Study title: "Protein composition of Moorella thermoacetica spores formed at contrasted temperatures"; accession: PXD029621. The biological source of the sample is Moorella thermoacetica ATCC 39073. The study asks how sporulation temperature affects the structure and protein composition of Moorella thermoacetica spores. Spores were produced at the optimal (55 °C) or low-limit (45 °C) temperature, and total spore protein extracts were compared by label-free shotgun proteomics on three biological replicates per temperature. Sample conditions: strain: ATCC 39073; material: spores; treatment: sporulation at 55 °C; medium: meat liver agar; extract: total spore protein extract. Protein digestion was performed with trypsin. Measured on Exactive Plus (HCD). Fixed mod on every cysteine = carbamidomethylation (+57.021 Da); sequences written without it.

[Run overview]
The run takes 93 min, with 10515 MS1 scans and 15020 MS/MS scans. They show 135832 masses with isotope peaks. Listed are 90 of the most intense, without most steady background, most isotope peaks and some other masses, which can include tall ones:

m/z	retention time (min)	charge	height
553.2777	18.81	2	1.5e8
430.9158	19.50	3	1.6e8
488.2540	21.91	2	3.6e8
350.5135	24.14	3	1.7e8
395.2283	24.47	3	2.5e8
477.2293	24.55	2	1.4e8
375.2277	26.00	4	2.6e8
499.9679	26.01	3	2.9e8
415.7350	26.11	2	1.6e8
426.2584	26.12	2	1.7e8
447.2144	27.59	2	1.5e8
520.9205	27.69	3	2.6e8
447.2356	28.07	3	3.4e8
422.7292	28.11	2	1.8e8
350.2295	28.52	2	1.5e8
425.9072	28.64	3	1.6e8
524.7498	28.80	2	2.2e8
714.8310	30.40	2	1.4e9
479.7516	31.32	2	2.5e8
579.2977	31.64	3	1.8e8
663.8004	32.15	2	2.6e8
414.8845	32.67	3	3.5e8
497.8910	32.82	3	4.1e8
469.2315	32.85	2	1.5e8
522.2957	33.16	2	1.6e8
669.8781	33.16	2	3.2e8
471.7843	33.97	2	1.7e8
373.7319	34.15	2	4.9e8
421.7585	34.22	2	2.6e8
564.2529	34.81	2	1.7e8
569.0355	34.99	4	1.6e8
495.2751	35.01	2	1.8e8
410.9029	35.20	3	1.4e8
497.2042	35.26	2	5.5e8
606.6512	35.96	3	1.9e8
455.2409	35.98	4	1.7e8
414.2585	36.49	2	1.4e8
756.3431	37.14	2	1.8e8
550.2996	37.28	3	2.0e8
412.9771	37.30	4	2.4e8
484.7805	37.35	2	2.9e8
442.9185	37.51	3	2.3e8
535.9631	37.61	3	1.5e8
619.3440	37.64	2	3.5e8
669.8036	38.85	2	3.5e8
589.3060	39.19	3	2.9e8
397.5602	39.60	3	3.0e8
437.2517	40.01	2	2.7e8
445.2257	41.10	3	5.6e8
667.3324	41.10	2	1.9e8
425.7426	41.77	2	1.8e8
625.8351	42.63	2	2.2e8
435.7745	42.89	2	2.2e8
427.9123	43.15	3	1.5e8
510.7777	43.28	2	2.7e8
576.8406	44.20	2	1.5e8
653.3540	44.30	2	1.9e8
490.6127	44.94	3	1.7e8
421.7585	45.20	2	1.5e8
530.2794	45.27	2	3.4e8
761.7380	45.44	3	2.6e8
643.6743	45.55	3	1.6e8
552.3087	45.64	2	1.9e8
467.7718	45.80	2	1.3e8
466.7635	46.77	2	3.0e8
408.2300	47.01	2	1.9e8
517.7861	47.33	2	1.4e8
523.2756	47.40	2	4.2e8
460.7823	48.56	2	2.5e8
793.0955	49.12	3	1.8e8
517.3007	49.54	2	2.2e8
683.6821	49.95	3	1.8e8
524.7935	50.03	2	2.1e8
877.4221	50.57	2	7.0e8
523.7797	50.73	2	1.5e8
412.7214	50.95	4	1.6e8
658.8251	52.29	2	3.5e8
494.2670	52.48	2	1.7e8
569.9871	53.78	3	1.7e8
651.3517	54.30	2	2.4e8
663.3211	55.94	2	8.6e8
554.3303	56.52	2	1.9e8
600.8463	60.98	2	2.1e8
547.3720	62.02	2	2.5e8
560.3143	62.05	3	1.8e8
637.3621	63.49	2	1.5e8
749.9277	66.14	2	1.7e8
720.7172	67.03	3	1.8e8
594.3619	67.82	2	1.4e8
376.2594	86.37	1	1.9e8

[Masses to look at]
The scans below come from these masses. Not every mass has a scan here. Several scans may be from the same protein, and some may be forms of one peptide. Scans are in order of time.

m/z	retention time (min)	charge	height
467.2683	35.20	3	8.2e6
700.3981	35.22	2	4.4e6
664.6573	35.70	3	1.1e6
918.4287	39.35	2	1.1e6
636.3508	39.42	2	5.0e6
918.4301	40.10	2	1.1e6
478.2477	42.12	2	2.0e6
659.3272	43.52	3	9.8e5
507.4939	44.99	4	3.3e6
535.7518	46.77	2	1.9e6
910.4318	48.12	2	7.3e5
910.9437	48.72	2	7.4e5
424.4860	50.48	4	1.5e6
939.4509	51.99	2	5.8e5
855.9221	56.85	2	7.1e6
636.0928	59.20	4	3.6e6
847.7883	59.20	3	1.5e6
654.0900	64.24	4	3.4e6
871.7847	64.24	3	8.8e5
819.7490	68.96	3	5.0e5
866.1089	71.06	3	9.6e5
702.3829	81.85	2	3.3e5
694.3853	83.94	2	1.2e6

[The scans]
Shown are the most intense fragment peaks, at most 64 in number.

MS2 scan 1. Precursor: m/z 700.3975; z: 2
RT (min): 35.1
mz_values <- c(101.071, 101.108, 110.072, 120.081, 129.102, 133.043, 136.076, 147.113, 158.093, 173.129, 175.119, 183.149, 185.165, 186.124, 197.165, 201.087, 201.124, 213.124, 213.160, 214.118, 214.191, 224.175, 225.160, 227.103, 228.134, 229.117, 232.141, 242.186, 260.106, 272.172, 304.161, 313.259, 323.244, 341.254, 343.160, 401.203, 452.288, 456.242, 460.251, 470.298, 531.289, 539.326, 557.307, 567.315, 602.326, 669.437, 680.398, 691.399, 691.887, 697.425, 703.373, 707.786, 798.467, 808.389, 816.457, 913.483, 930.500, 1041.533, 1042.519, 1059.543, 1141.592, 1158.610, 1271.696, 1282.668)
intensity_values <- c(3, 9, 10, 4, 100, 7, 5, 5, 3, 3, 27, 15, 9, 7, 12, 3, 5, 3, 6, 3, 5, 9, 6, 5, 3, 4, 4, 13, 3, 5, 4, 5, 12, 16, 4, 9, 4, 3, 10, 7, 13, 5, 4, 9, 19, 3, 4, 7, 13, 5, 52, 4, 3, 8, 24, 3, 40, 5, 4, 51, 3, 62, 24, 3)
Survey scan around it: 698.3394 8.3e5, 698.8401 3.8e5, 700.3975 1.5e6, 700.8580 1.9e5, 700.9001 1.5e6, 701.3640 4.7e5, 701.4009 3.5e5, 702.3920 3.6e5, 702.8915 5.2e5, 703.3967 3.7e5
Suggested sequence: KLVENLTAAGVER - 99%
Source protein: 5-methyltetrahydrofolate--homocysteine S-methyltransferase (Moth_1207, Q2RJ68)
Explained peaks:
  101.108 a1
  158.093 y1-NH3
  175.119 y1
  185.165 internal LV-CO
  201.124 internal VE-CO
  213.160 internal LV
  214.191 a2
  224.175 b2-H2O
  225.160 b2-NH3
  228.134 internal NL
  229.117 internal VE
  242.186 b2
  304.161 y2
  313.259 a3
  323.244 b3-H2O
  341.254 b3
  343.160 internal VEN
  452.288 b4-H2O
  456.242 internal LVEN
  460.251 y4
  470.298 b4
  531.289 y5
  567.315 b5-NH3
  602.326 y6
  680.398 b6-NH3
  691.399 p-H2O^2
  691.887 p-NH3^2
  697.425 b6
  703.373 y7
  798.467 b7
  816.457 y8
  930.500 y9
  1041.533 y10-H2O
  1042.519 y10-NH3
  1059.543 y10
  1141.592 y11-NH3
  1158.610 y11
  1271.696 y12

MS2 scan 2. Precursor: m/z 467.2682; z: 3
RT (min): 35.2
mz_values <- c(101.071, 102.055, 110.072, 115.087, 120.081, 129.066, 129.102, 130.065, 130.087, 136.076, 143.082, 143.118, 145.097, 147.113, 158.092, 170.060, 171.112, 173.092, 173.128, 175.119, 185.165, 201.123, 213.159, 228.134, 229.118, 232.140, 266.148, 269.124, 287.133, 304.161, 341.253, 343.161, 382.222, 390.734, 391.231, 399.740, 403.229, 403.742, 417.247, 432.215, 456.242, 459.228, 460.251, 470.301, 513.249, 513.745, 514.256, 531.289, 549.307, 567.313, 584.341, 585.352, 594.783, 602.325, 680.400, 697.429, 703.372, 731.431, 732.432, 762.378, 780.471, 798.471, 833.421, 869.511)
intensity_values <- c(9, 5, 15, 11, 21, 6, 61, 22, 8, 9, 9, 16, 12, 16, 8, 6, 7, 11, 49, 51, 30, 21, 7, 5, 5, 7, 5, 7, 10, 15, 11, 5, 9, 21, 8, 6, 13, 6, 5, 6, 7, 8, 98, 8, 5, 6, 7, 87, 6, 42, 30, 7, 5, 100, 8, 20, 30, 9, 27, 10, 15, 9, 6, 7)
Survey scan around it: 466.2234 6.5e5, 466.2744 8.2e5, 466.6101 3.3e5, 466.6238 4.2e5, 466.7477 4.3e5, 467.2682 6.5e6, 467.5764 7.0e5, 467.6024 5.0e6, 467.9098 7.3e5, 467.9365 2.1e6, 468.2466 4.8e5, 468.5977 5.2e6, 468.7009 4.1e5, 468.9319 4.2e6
Same neutral mass as scan 1, in a different charge state and at about the same time. Recurring here: that scan's b6, b7, y1, y2, y4, y5, y6 and y7.
Suggested sequence: KLVENLTAAGVER - 99%
Source protein: 5-methyltetrahydrofolate--homocysteine S-methyltransferase (Moth_1207, Q2RJ68)
Explained peaks:
  101.071 internal AG-CO
  102.055 imm E
  115.087 internal AA-CO
  129.066 internal AG
  143.082 internal AA
  145.097 internal TA-CO
  158.092 y1-NH3
  173.092 internal TA
  175.119 y1
  185.165 internal LV-CO
  201.123 internal VE-CO
  213.159 internal LV
  228.134 internal NL
  229.118 internal VE
  266.148 y5^2
  287.133 y2-NH3
  304.161 y2
  341.253 b3
  343.161 internal VEN
  390.734 b7-H2O^2
  391.231 b7-NH3^2
  399.740 b7^2
  403.229 y3
  460.251 y4
  470.301 b4
  531.289 y5
  567.313 b5-NH3
  584.341 b5
  602.325 y6
  680.400 b6-NH3
  697.429 b6
  703.372 y7
  798.471 b7
  869.511 b8

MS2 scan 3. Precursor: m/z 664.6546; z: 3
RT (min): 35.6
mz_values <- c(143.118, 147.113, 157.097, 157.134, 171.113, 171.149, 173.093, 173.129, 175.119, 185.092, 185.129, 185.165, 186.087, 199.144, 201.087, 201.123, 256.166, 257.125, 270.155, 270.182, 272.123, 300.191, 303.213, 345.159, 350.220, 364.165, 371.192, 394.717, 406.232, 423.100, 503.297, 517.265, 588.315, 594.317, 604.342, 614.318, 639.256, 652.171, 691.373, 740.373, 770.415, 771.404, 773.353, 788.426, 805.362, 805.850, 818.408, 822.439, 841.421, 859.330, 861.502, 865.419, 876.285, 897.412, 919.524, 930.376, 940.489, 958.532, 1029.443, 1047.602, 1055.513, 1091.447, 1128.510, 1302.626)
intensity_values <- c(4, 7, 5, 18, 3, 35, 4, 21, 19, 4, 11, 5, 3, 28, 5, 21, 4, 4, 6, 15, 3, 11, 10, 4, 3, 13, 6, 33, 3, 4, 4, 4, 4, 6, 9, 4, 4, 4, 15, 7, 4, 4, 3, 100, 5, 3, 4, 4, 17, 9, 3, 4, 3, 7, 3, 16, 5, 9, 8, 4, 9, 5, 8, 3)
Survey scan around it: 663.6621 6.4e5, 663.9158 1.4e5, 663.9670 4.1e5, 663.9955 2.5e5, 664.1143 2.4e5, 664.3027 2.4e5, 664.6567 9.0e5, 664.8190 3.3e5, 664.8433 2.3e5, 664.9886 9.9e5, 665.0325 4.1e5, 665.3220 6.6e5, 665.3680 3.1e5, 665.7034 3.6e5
Suggested sequence: VVALCM[Oxidation]DNDGIPSTAEKR - 99%
Source protein: 5-methyltetrahydrofolate--homocysteine S-methyltransferase (Moth_1207, Q2RJ68)
Explained peaks:
  143.118 internal VA-CO
  157.097 internal PS-CO
  157.134 internal AL-CO
  171.113 internal VA
  171.149 a2
  173.093 internal TA
  175.119 y1
  185.092 internal PS
  185.129 internal AL
  199.144 b2
  201.087 internal AE
  270.182 b3
  303.213 y2
  345.159 internal ALC
  394.717 y7^2
  423.100 internal CM[Oxidation]D
  503.297 y4
  604.342 y5
  614.318 internal PSTAEK
  691.373 y6
  770.415 y7-H2O
  771.404 y7-NH3
  788.426 y7
  805.362 b7
  897.412 y16^2
  958.532 y9
  1091.447 b10
  1302.626 y12

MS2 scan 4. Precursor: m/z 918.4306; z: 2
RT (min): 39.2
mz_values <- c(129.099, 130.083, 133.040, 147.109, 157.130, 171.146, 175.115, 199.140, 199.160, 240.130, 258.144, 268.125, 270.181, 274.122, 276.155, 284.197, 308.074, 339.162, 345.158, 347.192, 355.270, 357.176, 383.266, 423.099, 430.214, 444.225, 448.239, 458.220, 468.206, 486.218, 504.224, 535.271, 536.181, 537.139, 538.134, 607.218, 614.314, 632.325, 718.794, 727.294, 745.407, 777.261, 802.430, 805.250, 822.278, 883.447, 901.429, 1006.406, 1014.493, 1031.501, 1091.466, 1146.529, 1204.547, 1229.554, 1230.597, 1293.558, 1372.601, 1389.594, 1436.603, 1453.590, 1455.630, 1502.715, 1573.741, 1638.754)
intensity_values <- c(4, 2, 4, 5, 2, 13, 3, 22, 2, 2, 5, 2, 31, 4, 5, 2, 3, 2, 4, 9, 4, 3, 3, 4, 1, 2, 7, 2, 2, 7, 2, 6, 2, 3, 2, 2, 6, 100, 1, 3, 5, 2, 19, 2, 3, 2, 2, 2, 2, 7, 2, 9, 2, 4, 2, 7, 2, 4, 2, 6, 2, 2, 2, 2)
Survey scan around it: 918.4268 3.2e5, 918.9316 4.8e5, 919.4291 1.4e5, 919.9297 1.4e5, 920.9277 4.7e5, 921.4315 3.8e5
Relative to scan 3, the neutral mass is about 156.10 Da lighter. The peaks in common include scan 3's b3. Moved by the same mass: scan 3's y4 to 347.192 (y3 here), y5 to 448.239 (y4 here), y6 to 535.271 (y5 here), y7 to 632.325 (y6 here), y9 to 802.430 (y8 here).
Suggested sequence: VVALCM[Oxidation]DNDGIPSTAEK - 99%
Source protein: 5-methyltetrahydrofolate--homocysteine S-methyltransferase (Moth_1207, Q2RJ68)
Explained peaks:
  258.144 y2-H2O
  270.181 b3
  274.122 internal LC
  276.155 y2
  284.197 internal VAL
  308.074 internal CM[Oxidation]
  345.158 internal ALC
  347.192 y3
  355.270 a4
  357.176 internal PSTA
  383.266 b4
  423.099 internal CM[Oxidation]D
  444.225 internal VALC
  448.239 y4
  486.218 internal PSTAE
  535.271 y5
  536.181 internal LCM[Oxidation]D
  537.139 internal CM[Oxidation]DN
  614.314 y6-H2O
  632.325 y6
  718.794 y13-NH3^2
  727.294 y13^2
  745.407 y7
  802.430 y8
  1031.501 y10
  1146.529 y11
  1293.558 y12
  1389.594 y13-CH4SO
  1453.590 y13

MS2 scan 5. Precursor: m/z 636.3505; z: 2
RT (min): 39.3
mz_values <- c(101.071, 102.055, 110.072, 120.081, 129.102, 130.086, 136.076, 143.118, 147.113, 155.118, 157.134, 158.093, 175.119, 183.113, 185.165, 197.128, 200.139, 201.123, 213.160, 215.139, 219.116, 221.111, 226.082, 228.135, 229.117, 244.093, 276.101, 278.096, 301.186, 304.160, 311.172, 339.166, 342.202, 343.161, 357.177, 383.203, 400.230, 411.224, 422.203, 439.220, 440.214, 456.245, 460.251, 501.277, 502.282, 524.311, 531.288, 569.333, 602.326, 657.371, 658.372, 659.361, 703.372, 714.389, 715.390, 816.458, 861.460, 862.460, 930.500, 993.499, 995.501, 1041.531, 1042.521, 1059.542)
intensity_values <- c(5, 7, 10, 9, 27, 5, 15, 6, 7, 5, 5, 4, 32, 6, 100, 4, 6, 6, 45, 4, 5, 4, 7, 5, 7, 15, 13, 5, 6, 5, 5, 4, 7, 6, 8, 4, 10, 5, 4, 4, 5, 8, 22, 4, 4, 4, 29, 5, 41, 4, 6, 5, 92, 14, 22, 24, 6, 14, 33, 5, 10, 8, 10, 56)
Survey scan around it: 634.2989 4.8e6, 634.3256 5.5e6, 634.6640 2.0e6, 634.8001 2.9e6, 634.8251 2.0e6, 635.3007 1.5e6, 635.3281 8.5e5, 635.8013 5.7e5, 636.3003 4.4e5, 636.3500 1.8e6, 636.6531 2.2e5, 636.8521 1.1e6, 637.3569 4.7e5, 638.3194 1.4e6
Relative to scan 1, the neutral mass is about 128.09 Da lighter. Recurring here: scan 1's y2, y4, y5, y6, y7, y8, y9 and y10. Shifted by that mass: that scan's b3 to 213.160 (b2 here), b4 to 342.202 (b3 here), b6 to 569.333 (b5 here).
Suggested sequence: LVENLTAAGVER - 99%
Source protein: 5-methyltetrahydrofolate--homocysteine S-methyltransferase (Moth_1207, Q2RJ68)
Explained peaks:
  102.055 imm E
  158.093 y1-NH3
  175.119 y1
  185.165 a2
  197.128 internal LT-H2O
  200.139 internal NL-CO
  201.123 internal VE-CO
  213.160 b2
  215.139 internal LT
  226.082 internal EN-H2O
  228.135 internal NL
  229.117 internal VE
  244.093 internal EN
  304.160 y2
  339.166 internal ENL-H2O
  342.202 b3
  343.161 internal VEN
  357.177 internal ENL
  439.220 b4-NH3
  456.245 b4
  460.251 y4
  531.288 y5
  569.333 b5
  602.326 y6
  703.372 y7
  816.458 y8
  930.500 y9
  1041.531 y10-H2O
  1042.521 y10-NH3
  1059.542 y10

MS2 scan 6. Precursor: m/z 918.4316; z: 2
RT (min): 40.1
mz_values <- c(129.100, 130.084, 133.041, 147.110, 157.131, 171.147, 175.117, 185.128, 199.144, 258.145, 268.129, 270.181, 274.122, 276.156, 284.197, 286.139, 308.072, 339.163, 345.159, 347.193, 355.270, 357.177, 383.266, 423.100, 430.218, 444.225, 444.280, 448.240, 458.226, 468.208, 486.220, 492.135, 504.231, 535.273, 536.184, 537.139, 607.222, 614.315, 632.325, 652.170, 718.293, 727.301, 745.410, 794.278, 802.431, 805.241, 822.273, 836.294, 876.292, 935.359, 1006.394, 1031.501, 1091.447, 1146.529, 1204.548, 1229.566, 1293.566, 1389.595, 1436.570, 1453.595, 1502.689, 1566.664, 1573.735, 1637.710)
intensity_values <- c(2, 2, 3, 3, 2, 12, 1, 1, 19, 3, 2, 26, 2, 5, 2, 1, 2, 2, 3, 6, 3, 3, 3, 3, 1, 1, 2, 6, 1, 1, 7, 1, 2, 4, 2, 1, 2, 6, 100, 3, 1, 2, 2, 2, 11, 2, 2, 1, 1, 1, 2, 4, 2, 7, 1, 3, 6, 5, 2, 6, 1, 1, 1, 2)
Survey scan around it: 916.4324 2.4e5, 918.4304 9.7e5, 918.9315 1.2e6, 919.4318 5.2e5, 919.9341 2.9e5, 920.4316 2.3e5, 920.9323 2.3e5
Same precursor as scan 4. Recurring here: that scan's y6, y7, y8, y10, y11, y12, y13 and y13^2.
Suggested sequence: VVALCM[Oxidation]DNDGIPSTAEK - 99%
Source protein: 5-methyltetrahydrofolate--homocysteine S-methyltransferase (Moth_1207, Q2RJ68)
Explained peaks:
  130.084 y1-NH3
  147.110 y1
  171.147 a2
  185.128 internal AL
  199.144 b2
  258.145 y2-H2O
  270.181 b3
  274.122 internal LC
  276.156 y2
  284.197 internal VAL
  286.139 internal DGI
  308.072 internal CM[Oxidation]
  345.159 internal ALC
  347.193 y3
  355.270 a4
  357.177 internal PSTA
  383.266 b4
  423.100 internal CM[Oxidation]D
  444.225 internal VALC
  448.240 y4
  486.220 internal PSTAE
  535.273 y5
  536.184 internal LCM[Oxidation]D
  614.315 y6-H2O
  632.325 y6
  718.293 y13-H2O^2
  727.301 y13^2
  745.410 y7
  802.431 y8
  1031.501 y10
  1091.447 b10
  1146.529 y11
  1229.566 y12-CH4SO
  1293.566 y12
  1389.595 y13-CH4SO
  1436.570 y13-NH3
  1453.595 y13
  1502.689 y14-CH4SO
  1637.710 y15

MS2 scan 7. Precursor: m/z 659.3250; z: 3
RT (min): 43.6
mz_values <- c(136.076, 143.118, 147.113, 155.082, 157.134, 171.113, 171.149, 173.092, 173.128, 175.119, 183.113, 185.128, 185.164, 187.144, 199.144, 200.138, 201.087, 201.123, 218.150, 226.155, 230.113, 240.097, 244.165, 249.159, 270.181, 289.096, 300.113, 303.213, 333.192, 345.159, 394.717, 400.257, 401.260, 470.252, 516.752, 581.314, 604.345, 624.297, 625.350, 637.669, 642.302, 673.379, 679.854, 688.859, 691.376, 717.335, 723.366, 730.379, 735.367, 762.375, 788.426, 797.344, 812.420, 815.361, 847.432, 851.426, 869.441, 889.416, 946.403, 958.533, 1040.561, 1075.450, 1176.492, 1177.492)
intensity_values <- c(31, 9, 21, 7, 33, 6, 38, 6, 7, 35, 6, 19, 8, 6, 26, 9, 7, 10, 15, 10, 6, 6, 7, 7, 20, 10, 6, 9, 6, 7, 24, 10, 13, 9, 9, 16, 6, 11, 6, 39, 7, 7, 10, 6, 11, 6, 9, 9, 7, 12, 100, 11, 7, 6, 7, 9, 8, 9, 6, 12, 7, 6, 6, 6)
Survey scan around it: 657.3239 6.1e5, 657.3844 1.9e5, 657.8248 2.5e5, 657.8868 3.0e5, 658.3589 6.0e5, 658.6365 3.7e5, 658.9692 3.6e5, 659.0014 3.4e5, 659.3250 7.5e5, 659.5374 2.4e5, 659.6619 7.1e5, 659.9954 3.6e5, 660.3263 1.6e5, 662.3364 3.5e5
Relative to scan 3, the neutral mass is about 15.99 Da lighter. Shared peaks include that scan's b3, y1, y2, y5, y6, y7, y7^2 and y9. Shifted by that mass, divided by the ion's charge: that scan's b10 to 1075.450, y16^2 to 889.416.
Suggested sequence: VVALCMDNDGIPSTAEKR - 99%
Source protein: 5-methyltetrahydrofolate--homocysteine S-methyltransferase (Moth_1207, Q2RJ68)
Explained peaks:
  171.149 a2
  175.119 y1
  199.144 b2
  270.181 b3
  303.213 y2
  345.159 internal ALC
  394.717 y7^2
  604.345 y5
  691.376 y6
  717.335 y13^2
  788.426 y7
  889.416 y16^2
  958.533 y9
  1075.450 b10

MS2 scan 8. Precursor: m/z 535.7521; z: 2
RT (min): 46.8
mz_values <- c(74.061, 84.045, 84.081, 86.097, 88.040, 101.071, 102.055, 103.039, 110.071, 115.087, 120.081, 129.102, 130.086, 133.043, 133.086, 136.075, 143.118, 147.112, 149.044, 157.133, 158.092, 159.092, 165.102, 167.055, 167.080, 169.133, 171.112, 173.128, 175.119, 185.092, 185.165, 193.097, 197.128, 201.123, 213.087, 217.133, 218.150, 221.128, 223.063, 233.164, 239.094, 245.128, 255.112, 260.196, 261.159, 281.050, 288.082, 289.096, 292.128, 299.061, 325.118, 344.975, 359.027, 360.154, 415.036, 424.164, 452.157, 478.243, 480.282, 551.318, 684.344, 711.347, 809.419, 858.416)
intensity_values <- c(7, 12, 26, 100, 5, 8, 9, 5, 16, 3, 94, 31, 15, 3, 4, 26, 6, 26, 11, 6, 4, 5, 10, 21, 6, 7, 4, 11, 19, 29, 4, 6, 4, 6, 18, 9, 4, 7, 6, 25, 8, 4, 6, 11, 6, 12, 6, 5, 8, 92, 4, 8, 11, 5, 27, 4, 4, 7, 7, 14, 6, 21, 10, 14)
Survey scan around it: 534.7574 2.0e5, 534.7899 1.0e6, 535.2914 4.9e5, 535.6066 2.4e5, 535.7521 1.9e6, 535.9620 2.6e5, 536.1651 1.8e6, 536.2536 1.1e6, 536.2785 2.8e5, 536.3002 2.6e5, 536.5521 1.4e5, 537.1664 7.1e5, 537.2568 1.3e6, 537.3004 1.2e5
Suggested sequence: DPFCAGYLK - 99%
Source protein: 5-methyltetrahydrofolate--homocysteine S-methyltransferase (Moth_1207, Q2RJ68)
Explained peaks:
  84.081 imm K-NH3
  86.097 imm L/I
  88.040 a1
  120.081 imm F
  129.102 y1-H2O
  130.086 y1-NH3
  133.043 imm C(cam)
  136.075 imm Y
  147.112 y1
  185.092 a2
  213.087 b2
  217.133 internal PF-CO
  245.128 internal PF
  260.196 y2
  289.096 internal CAG
  292.128 internal AGY
  360.154 b3
  452.157 internal CAGY
  478.243 y8^2
  480.282 y4
  551.318 y5
  711.347 y6
  858.416 y7

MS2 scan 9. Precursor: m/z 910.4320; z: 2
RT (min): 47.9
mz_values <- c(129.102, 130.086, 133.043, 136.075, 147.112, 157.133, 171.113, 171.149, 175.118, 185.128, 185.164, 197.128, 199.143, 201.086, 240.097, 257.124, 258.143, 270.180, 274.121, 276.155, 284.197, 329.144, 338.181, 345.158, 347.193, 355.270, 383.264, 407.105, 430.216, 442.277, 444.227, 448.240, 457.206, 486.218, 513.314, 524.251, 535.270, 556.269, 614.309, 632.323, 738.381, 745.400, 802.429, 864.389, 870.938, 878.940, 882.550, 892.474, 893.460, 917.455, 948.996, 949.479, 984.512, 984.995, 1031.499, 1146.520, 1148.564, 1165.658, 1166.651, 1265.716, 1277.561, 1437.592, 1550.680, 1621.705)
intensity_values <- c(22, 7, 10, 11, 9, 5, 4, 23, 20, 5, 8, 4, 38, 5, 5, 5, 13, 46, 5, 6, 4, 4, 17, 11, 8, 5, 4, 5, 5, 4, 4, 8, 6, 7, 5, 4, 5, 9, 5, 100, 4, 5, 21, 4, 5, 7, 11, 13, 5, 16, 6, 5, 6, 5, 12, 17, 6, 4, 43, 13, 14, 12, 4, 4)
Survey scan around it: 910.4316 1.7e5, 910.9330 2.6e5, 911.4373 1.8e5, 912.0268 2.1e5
Relative to scan 4, the neutral mass is about 16.00 Da lighter. The peaks in common include scan 4's y3, y4, y5, y6, y7, y8, y10 and y11. Moved by the same mass: that scan's y12 to 1277.561, y13 to 1437.592.
Suggested sequence: VVALCMDNDGIPSTAEK - 99%
Source protein: 5-methyltetrahydrofolate--homocysteine S-methyltransferase (Moth_1207, Q2RJ68)
Explained peaks:
  129.102 y1-H2O
  130.086 y1-NH3
  133.043 imm C(cam)
  147.112 y1
  157.133 internal AL-CO
  171.113 internal VA
  171.149 a2
  185.128 internal AL
  199.143 b2
  201.086 internal AE
  258.143 y2-H2O
  270.180 b3
  274.121 internal LC
  276.155 y2
  284.197 internal VAL
  345.158 internal ALC
  347.193 y3
  355.270 a4
  383.264 b4
  407.105 internal CMD
  444.227 internal VALC
  448.240 y4
  486.218 internal PSTAE
  535.270 y5
  614.309 y6-H2O
  632.323 y6
  745.400 y7
  802.429 y8
  917.455 y9
  1031.499 y10
  1146.520 y11
  1277.561 y12
  1437.592 y13
  1550.680 y14
  1621.705 y15

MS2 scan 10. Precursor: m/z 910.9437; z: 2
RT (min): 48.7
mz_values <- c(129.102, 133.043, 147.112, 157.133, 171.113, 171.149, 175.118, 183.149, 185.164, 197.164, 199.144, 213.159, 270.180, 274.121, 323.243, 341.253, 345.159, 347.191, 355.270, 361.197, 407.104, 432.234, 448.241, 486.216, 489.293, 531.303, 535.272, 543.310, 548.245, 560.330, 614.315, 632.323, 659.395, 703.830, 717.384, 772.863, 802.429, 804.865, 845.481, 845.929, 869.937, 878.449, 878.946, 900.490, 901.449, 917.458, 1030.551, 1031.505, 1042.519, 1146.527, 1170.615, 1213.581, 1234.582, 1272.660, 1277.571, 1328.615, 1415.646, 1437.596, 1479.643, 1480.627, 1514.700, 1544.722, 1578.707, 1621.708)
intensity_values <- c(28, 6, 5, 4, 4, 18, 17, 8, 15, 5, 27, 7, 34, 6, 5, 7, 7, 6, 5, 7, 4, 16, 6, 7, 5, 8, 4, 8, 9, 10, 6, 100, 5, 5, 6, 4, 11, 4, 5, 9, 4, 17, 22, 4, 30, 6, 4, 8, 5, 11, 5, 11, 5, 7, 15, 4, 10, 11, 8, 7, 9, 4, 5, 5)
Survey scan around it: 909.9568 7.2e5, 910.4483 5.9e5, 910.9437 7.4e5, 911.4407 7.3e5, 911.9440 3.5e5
Suggested sequence: VVALCMDNDGIPSTAEK selected as M+1 - 90%
Source protein: 5-methyltetrahydrofolate--homocysteine S-methyltransferase (Moth_1207, Q2RJ68)
Explained peaks:
  129.102 y1-H2O
  133.043 imm C(cam)
  147.112 y1
  171.113 internal VA
  171.149 a2
  199.144 b2
  270.180 b3
  274.121 internal LC
  345.159 internal ALC
  347.191 y3
  407.104 internal CMD
  448.241 y4
  486.216 internal PSTAE
  535.272 y5
  614.315 y6-H2O
  632.323 y6
  802.429 y8
  917.458 y9
  1031.505 y10
  1146.527 y11
  1277.571 y12
  1437.596 y13
  1621.708 y15

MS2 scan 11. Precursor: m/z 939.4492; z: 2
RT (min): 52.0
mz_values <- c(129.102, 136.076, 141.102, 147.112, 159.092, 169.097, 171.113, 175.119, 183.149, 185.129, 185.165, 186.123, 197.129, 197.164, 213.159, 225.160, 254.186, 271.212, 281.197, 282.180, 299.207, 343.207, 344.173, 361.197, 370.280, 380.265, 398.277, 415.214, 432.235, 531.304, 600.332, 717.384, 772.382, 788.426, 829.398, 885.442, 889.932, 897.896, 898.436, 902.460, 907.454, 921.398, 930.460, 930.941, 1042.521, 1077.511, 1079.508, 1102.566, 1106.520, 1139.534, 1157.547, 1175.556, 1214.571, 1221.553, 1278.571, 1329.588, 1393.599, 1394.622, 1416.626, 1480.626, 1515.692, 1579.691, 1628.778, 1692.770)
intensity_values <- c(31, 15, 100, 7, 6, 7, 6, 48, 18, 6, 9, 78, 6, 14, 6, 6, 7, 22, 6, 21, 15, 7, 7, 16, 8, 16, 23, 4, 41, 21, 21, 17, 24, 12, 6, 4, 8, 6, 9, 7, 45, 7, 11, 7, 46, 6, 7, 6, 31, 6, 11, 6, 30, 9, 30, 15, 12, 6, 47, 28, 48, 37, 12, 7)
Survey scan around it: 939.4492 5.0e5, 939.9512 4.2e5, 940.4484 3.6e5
Suggested sequence: unknown

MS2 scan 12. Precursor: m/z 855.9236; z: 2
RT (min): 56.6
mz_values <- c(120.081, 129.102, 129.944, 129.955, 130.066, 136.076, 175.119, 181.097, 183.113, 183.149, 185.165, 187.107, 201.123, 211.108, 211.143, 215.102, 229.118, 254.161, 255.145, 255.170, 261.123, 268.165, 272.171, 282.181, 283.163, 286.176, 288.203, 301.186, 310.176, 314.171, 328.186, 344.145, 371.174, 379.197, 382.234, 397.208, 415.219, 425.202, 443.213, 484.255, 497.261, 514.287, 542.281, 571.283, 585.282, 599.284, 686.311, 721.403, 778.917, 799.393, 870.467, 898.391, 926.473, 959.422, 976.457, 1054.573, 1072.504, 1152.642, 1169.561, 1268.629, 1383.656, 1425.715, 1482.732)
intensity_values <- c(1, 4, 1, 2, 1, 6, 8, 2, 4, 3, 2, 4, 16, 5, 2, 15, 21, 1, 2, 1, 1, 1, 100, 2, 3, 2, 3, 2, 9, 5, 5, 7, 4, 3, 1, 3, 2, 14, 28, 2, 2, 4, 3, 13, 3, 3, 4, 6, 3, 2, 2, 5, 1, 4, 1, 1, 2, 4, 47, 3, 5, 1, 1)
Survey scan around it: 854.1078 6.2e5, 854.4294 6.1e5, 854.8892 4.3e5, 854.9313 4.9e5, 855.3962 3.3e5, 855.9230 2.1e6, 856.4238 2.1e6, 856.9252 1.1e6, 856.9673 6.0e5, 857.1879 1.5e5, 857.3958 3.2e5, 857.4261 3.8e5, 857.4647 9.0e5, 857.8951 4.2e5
Suggested sequence: EVVDVPLCIDSPDPR - 99%
Source protein: 5-methyltetrahydrofolate--homocysteine S-methyltransferase (Moth_1207, Q2RJ68)
Explained peaks:
  175.119 y1
  183.149 internal PL-CO
  187.107 internal VD-CO
  201.123 a2
  211.108 b2-H2O
  211.143 internal PL
  215.102 internal VD
  229.118 b2
  254.161 y2-H2O
  255.145 y2-NH3
  272.171 y2
  310.176 b3-H2O
  314.171 internal VVD
  328.186 b3
  371.174 internal PLC
  415.219 a4
  425.202 b4-H2O
  443.213 b4
  484.255 y4
  514.287 a5
  542.281 b5
  571.283 y5
  585.282 y10^2
  599.284 internal PLCID
  686.311 y6
  799.393 y7
  959.422 y8
  1072.504 y9
  1169.561 y10
  1268.629 y11
  1383.656 y12
  1482.732 y13

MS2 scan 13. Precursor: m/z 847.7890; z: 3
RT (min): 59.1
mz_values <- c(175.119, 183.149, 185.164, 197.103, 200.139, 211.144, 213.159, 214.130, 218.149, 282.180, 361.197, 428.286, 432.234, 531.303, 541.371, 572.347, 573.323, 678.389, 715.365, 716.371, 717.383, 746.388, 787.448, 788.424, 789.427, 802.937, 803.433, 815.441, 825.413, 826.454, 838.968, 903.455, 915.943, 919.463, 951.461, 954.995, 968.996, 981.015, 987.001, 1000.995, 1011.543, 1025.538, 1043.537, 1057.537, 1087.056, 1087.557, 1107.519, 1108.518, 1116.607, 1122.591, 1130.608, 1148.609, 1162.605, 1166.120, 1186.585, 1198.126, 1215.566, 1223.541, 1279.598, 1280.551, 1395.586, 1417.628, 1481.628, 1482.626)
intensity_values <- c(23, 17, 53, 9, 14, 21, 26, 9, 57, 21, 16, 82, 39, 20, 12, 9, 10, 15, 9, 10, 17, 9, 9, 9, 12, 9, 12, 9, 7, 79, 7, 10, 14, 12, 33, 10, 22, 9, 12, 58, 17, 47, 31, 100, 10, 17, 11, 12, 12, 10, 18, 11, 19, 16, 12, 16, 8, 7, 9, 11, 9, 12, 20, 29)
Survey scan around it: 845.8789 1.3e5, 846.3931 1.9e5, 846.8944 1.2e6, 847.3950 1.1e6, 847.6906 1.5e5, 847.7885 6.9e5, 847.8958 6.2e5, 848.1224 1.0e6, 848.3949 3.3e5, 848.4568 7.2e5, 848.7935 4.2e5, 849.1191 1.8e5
Suggested sequence: GRPM[Oxidation]LNSITAEPDRFEAVLPLAK - 90%
Source protein: 5-methyltetrahydrofolate--homocysteine S-methyltransferase (Moth_1207, Q2RJ68)
Explained peaks:
  197.103 b2-NH3
  200.139 y2-H2O
  214.130 b2
  218.149 y2
  282.180 internal PLA
  428.286 y4
  541.371 y5
  572.347 y10^2
  678.389 y12^2
  826.454 p-CH4SO^3
  915.943 b16^2
  951.461 b17^2
  1000.995 b18^2
  1057.537 b10
  1122.591 b11-CH4SO
  1162.605 b21^2
  1186.585 b11
  1198.126 b22^2

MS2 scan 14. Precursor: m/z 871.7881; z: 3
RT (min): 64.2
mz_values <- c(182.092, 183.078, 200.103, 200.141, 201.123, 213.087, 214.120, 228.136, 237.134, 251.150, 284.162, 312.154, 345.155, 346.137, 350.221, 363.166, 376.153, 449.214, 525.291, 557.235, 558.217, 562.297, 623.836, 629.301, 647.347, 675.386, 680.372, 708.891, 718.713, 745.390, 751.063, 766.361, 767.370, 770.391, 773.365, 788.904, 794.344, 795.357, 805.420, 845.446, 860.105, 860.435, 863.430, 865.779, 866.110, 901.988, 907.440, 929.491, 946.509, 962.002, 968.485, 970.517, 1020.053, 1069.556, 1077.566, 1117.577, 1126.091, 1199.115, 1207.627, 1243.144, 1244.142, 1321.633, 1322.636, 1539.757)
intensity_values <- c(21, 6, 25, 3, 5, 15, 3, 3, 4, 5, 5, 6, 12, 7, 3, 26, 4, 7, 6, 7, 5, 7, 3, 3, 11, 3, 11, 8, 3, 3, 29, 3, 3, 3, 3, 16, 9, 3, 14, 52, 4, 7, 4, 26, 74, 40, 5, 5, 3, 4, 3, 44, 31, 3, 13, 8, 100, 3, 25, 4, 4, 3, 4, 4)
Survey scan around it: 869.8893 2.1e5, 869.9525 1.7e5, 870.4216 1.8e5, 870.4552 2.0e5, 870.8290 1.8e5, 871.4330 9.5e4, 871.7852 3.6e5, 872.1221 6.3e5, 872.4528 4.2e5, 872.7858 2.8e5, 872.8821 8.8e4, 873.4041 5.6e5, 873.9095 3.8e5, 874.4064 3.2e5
Suggested sequence: QAYPDVHIICGLSNVSFGLPNRR - 90%
Source protein: 5-methyltetrahydrofolate--homocysteine S-methyltransferase (Moth_1207, Q2RJ68)
Explained peaks:
  182.092 b2-H2O
  183.078 b2-NH3
  200.103 b2
  201.123 internal LS
  213.087 internal PD
  214.120 internal NV
  237.134 internal VH
  251.150 internal HI
  312.154 internal PDV
  345.155 b3-H2O
  346.137 b3-NH3
  350.221 internal VHI
  363.166 b3
  376.153 internal YPD
  449.214 internal PDVH
  525.291 y4-NH3
  557.235 b5-H2O
  558.217 b5-NH3
  562.297 internal PDVHI
  623.836 y11^2
  675.386 internal PDVHII
  680.372 y12^2
  708.891 y13^2
  751.063 y20^3
  788.904 y14^2
  794.344 b7-NH3
  805.420 y21^3
  845.446 y15^2
  865.779 p-H2O^3
  866.110 p-NH3^3
  901.988 y16^2
  929.491 y8-NH3
  962.002 y17-NH3^2
  970.517 y17^2
  1020.053 y18^2
  1077.566 y19^2
  1117.577 y20-NH3^2
  1126.091 y20^2
  1199.115 y21-NH3^2
  1207.627 y21^2
  1243.144 y22^2

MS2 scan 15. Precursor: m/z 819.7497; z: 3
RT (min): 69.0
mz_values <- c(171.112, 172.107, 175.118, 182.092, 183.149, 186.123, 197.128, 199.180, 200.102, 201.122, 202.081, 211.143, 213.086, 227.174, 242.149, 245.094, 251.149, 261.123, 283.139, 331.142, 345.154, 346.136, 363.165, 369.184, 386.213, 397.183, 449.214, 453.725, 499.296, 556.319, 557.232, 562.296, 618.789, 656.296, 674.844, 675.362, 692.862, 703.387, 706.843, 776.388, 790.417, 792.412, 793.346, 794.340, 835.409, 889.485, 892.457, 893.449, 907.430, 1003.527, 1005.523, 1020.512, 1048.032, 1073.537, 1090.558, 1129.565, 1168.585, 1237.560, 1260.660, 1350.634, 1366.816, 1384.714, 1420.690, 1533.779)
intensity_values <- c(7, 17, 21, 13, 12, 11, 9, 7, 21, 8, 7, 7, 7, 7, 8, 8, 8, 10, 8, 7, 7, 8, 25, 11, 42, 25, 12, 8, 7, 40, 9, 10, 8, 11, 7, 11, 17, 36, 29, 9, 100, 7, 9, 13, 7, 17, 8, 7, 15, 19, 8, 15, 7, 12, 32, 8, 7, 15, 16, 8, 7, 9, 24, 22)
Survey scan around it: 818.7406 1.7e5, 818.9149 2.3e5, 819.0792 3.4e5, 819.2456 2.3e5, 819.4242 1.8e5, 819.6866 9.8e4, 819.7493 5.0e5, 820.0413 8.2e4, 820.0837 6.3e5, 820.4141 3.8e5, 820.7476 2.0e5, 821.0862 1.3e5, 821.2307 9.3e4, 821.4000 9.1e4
Against scan 14, the neutral mass is about 156.12 Da lighter. The peaks in common include that scan's b2 and b3. Shifted by that mass, divided by the ion's charge: scan 14's y17^2 to 892.457 (y16^2 here), y20^2 to 1048.032 (y19^2 here), y21^2 to 1129.565 (y20^2 here).
Suggested sequence: QAYPDVHIICGLSNVSFGLPNR - 99%
Source protein: 5-methyltetrahydrofolate--homocysteine S-methyltransferase (Moth_1207, Q2RJ68)
Explained peaks:
  171.112 internal GL
  172.107 a2
  175.118 y1
  182.092 b2-H2O
  183.149 internal LP-CO
  199.180 internal II-CO
  200.102 b2
  201.122 internal LS
  202.081 internal SN
  211.143 internal LP
  213.086 internal PD
  227.174 internal II
  251.149 internal HI
  261.123 internal YP
  331.142 internal ICG
  345.154 b3-H2O
  346.136 b3-NH3
  363.165 b3
  369.184 y3-NH3
  386.213 y3
  397.183 b7-H2O^2
  449.214 internal PDVH
  453.725 b8-H2O^2
  499.296 y4
  556.319 y5
  557.232 b5-H2O
  562.296 internal PDVHI
  618.789 b11-H2O^2
  656.296 b6-H2O
  703.387 y6
  790.417 y7
  794.340 b7-NH3
  889.485 y8
  892.457 y16^2
  907.430 b8-NH3
  1003.527 y9
  1020.512 b9-NH3
  1048.032 y19^2
  1073.537 y10-NH3
  1090.558 y10
  1129.565 y20^2
  1237.560 b11-NH3
  1260.660 y12
  1350.634 b12-NH3
  1420.690 y13
  1533.779 y14

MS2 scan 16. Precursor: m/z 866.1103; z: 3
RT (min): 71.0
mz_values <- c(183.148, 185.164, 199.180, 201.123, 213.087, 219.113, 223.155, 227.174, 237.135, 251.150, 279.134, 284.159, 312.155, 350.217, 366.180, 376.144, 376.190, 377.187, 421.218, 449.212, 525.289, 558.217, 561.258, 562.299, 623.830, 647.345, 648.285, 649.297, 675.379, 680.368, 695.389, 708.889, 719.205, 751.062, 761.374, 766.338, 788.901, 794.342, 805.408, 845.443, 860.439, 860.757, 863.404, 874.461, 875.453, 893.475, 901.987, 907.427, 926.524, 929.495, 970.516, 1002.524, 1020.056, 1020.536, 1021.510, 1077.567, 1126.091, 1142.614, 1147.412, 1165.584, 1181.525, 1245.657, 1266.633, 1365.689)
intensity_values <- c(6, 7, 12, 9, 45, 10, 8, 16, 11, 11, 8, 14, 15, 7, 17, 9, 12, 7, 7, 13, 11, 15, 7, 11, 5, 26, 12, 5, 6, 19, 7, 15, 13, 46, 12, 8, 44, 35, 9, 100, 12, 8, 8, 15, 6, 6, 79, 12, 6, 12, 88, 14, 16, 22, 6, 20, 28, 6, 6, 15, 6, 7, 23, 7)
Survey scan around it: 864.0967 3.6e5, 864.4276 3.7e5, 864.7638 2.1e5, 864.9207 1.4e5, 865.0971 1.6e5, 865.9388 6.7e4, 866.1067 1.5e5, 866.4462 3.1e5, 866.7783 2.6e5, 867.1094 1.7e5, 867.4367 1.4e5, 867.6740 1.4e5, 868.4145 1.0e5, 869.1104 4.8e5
Relative to scan 14, the neutral mass is about 17.03 Da lighter. Recurring here: scan 14's y14^2, y15^2, y16^2, y17^2, y18^2, y19^2, y20^2 and y20^3.
Suggested sequence: [Gln->pyro-Glu]-QAYPDVHIICGLSNVSFGLPNRR - 90%
Source protein: 5-methyltetrahydrofolate--homocysteine S-methyltransferase (Moth_1207, Q2RJ68)
Explained peaks:
  199.180 internal II-CO
  201.123 internal LS
  213.087 internal PD
  223.155 internal HI-CO
  227.174 internal II
  237.135 internal VH
  251.150 internal HI
  312.155 internal PDV
  350.217 internal VHI
  449.212 internal PDVH
  525.289 y4-NH3
  558.217 b5
  562.299 internal PDVHI
  623.830 y11^2
  675.379 internal PDVHII
  680.368 y12^2
  695.389 y6-NH3
  708.889 y13^2
  751.062 y20^3
  788.901 y14^2
  794.342 b7
  845.443 y15^2
  860.439 p-NH3^3
  893.475 y16-NH3^2
  901.987 y16^2
  907.427 b8
  929.495 y8-NH3
  970.516 y17^2
  1020.056 y18^2
  1077.567 y19^2
  1126.091 y20^2
  1142.614 y10-NH3

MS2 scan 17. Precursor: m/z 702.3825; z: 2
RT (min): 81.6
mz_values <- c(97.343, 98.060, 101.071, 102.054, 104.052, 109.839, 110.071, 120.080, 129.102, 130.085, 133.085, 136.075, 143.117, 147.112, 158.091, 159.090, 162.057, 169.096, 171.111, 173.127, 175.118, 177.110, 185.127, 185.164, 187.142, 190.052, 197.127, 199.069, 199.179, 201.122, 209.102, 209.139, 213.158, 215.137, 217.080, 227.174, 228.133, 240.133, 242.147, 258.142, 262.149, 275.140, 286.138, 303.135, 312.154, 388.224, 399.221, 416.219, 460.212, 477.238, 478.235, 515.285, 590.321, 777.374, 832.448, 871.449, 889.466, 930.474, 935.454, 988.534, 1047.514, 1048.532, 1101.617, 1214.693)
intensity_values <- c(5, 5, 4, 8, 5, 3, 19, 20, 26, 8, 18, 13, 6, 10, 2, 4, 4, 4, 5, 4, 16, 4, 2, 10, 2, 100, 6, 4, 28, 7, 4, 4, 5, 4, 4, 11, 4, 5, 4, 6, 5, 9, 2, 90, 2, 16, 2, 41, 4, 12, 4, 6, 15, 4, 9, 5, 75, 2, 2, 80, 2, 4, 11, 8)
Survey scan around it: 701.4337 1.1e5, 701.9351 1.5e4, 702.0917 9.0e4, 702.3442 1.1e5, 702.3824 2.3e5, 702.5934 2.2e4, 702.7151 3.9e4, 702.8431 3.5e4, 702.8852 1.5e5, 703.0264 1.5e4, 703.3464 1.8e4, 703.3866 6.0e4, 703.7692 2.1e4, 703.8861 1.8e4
Suggested sequence: [Acetyl]-M[Oxidation]LIVGELINTSR - 99%
Source protein: 5-methyltetrahydrofolate--homocysteine S-methyltransferase (Moth_1207, Q2RJ68)
Explained peaks:
  102.054 imm E
  104.052 imm M
  158.091 y1-NH3
  162.057 a1
  175.118 y1
  185.164 internal IV-CO
  190.052 b1
  199.179 internal LI-CO
  213.158 internal IV
  227.174 internal LI
  228.133 internal IN
  262.149 y2
  275.140 a2
  286.138 internal VGE
  303.135 b2
  388.224 a3
  399.221 internal IVGE
  416.219 b3
  460.212 y4-NH3
  477.238 y4
  515.285 b4
  590.321 y5
  832.448 y7
  871.449 y8-H2O
  889.466 y8
  988.534 y9
  1101.617 y10
  1214.693 y11

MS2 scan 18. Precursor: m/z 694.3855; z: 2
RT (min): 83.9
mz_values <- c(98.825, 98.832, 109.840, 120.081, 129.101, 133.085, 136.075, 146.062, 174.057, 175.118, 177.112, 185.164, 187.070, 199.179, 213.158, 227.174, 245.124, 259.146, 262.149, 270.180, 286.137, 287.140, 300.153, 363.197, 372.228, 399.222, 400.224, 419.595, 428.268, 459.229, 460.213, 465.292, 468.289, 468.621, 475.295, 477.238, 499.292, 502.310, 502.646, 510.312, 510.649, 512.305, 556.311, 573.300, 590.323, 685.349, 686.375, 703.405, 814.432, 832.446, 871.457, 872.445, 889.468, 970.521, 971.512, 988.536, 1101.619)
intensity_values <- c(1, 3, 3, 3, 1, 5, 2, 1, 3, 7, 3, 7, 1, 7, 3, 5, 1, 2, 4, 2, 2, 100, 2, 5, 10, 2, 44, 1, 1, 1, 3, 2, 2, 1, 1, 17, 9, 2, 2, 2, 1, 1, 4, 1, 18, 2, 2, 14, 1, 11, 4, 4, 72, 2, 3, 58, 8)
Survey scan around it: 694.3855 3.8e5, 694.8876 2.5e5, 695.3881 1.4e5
Relative to scan 17, the neutral mass is about 15.99 Da lighter. Shared peaks include that scan's y1, y2, y4, y5, y7, y8, y9 and y10. Moved by the same mass: scan 17's b1 to 174.057, b2 to 287.140, b3 to 400.224, b4 to 499.292.
Suggested sequence: [Acetyl]-MLIVGELINTSR - 99%
Source protein: 5-methyltetrahydrofolate--homocysteine S-methyltransferase (Moth_1207, Q2RJ68)
Explained peaks:
  146.062 a1
  174.057 b1
  175.118 y1
  185.164 internal IV-CO
  187.070 internal GE
  199.179 internal LI-CO
  213.158 internal IV
  227.174 internal LI
  245.124 y2-NH3
  259.146 a2
  262.149 y2
  270.180 internal IVG
  286.137 internal VGE
  287.140 b2
  300.153 internal GEL
  363.197 y3
  372.228 a3
  399.222 internal IVGE
  400.224 b3
  459.229 y4-H2O
  460.213 y4-NH3
  477.238 y4
  499.292 b4
  556.311 b5
  573.300 y5-NH3
  590.323 y5
  685.349 b6
  686.375 y6-NH3
  703.405 y6
  814.432 y7-H2O
  832.446 y7
  871.457 y8-H2O
  872.445 y8-NH3
  889.468 y8
  970.521 y9-H2O
  971.512 y9-NH3
  988.536 y9
  1101.619 y10

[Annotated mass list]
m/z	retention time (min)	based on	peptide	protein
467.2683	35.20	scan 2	KLVENLTAAGVER	5-methyltetrahydrofolate--homocysteine S-methyltransferase (Q2RJ68)
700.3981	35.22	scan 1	KLVENLTAAGVER	5-methyltetrahydrofolate--homocysteine S-methyltransferase (Q2RJ68)
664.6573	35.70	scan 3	VVALCM[Oxidation]DNDGIPSTAEKR	5-methyltetrahydrofolate--homocysteine S-methyltransferase (Q2RJ68)
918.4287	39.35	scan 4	VVALCM[Oxidation]DNDGIPSTAEK	5-methyltetrahydrofolate--homocysteine S-methyltransferase (Q2RJ68)
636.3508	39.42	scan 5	LVENLTAAGVER	5-methyltetrahydrofolate--homocysteine S-methyltransferase (Q2RJ68)
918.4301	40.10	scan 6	VVALCM[Oxidation]DNDGIPSTAEK	5-methyltetrahydrofolate--homocysteine S-methyltransferase (Q2RJ68)
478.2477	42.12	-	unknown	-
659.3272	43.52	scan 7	VVALCMDNDGIPSTAEKR	5-methyltetrahydrofolate--homocysteine S-methyltransferase (Q2RJ68)
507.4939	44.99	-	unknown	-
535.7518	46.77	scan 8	DPFCAGYLK	5-methyltetrahydrofolate--homocysteine S-methyltransferase (Q2RJ68)
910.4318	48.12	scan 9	VVALCMDNDGIPSTAEK	5-methyltetrahydrofolate--homocysteine S-methyltransferase (Q2RJ68)
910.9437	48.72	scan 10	VVALCMDNDGIPSTAEK selected as M+1	5-methyltetrahydrofolate--homocysteine S-methyltransferase (Q2RJ68)
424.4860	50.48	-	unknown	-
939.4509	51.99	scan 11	unknown	-
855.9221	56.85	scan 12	EVVDVPLCIDSPDPR	5-methyltetrahydrofolate--homocysteine S-methyltransferase (Q2RJ68)
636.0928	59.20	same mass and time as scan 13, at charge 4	GRPM[Oxidation]LNSITAEPDRFEAVLPLAK	5-methyltetrahydrofolate--homocysteine S-methyltransferase (Q2RJ68)
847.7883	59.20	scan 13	GRPM[Oxidation]LNSITAEPDRFEAVLPLAK	5-methyltetrahydrofolate--homocysteine S-methyltransferase (Q2RJ68)
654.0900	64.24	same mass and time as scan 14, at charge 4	QAYPDVHIICGLSNVSFGLPNRR	5-methyltetrahydrofolate--homocysteine S-methyltransferase (Q2RJ68)
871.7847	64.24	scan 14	QAYPDVHIICGLSNVSFGLPNRR	5-methyltetrahydrofolate--homocysteine S-methyltransferase (Q2RJ68)
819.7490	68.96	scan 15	QAYPDVHIICGLSNVSFGLPNR	5-methyltetrahydrofolate--homocysteine S-methyltransferase (Q2RJ68)
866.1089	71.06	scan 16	[Gln->pyro-Glu]-QAYPDVHIICGLSNVSFGLPNRR	5-methyltetrahydrofolate--homocysteine S-methyltransferase (Q2RJ68)
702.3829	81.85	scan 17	[Acetyl]-M[Oxidation]LIVGELINTSR	5-methyltetrahydrofolate--homocysteine S-methyltransferase (Q2RJ68)
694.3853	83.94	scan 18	[Acetyl]-MLIVGELINTSR	5-methyltetrahydrofolate--homocysteine S-methyltransferase (Q2RJ68)

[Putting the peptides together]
- Scans 1, 2, 3, 4, 5, 6, 7, 8, 9, 10, 12, 13, 14, 15, 16, 17 and 18: 10 peptides of 5-methyltetrahydrofolate--homocysteine S-methyltransferase (Moth_1207, Q2RJ68). These scans cover residues 1-12, 66-80, 92-114, 120-137, 143-155, 186-208 and 249-257 of its 267 residues.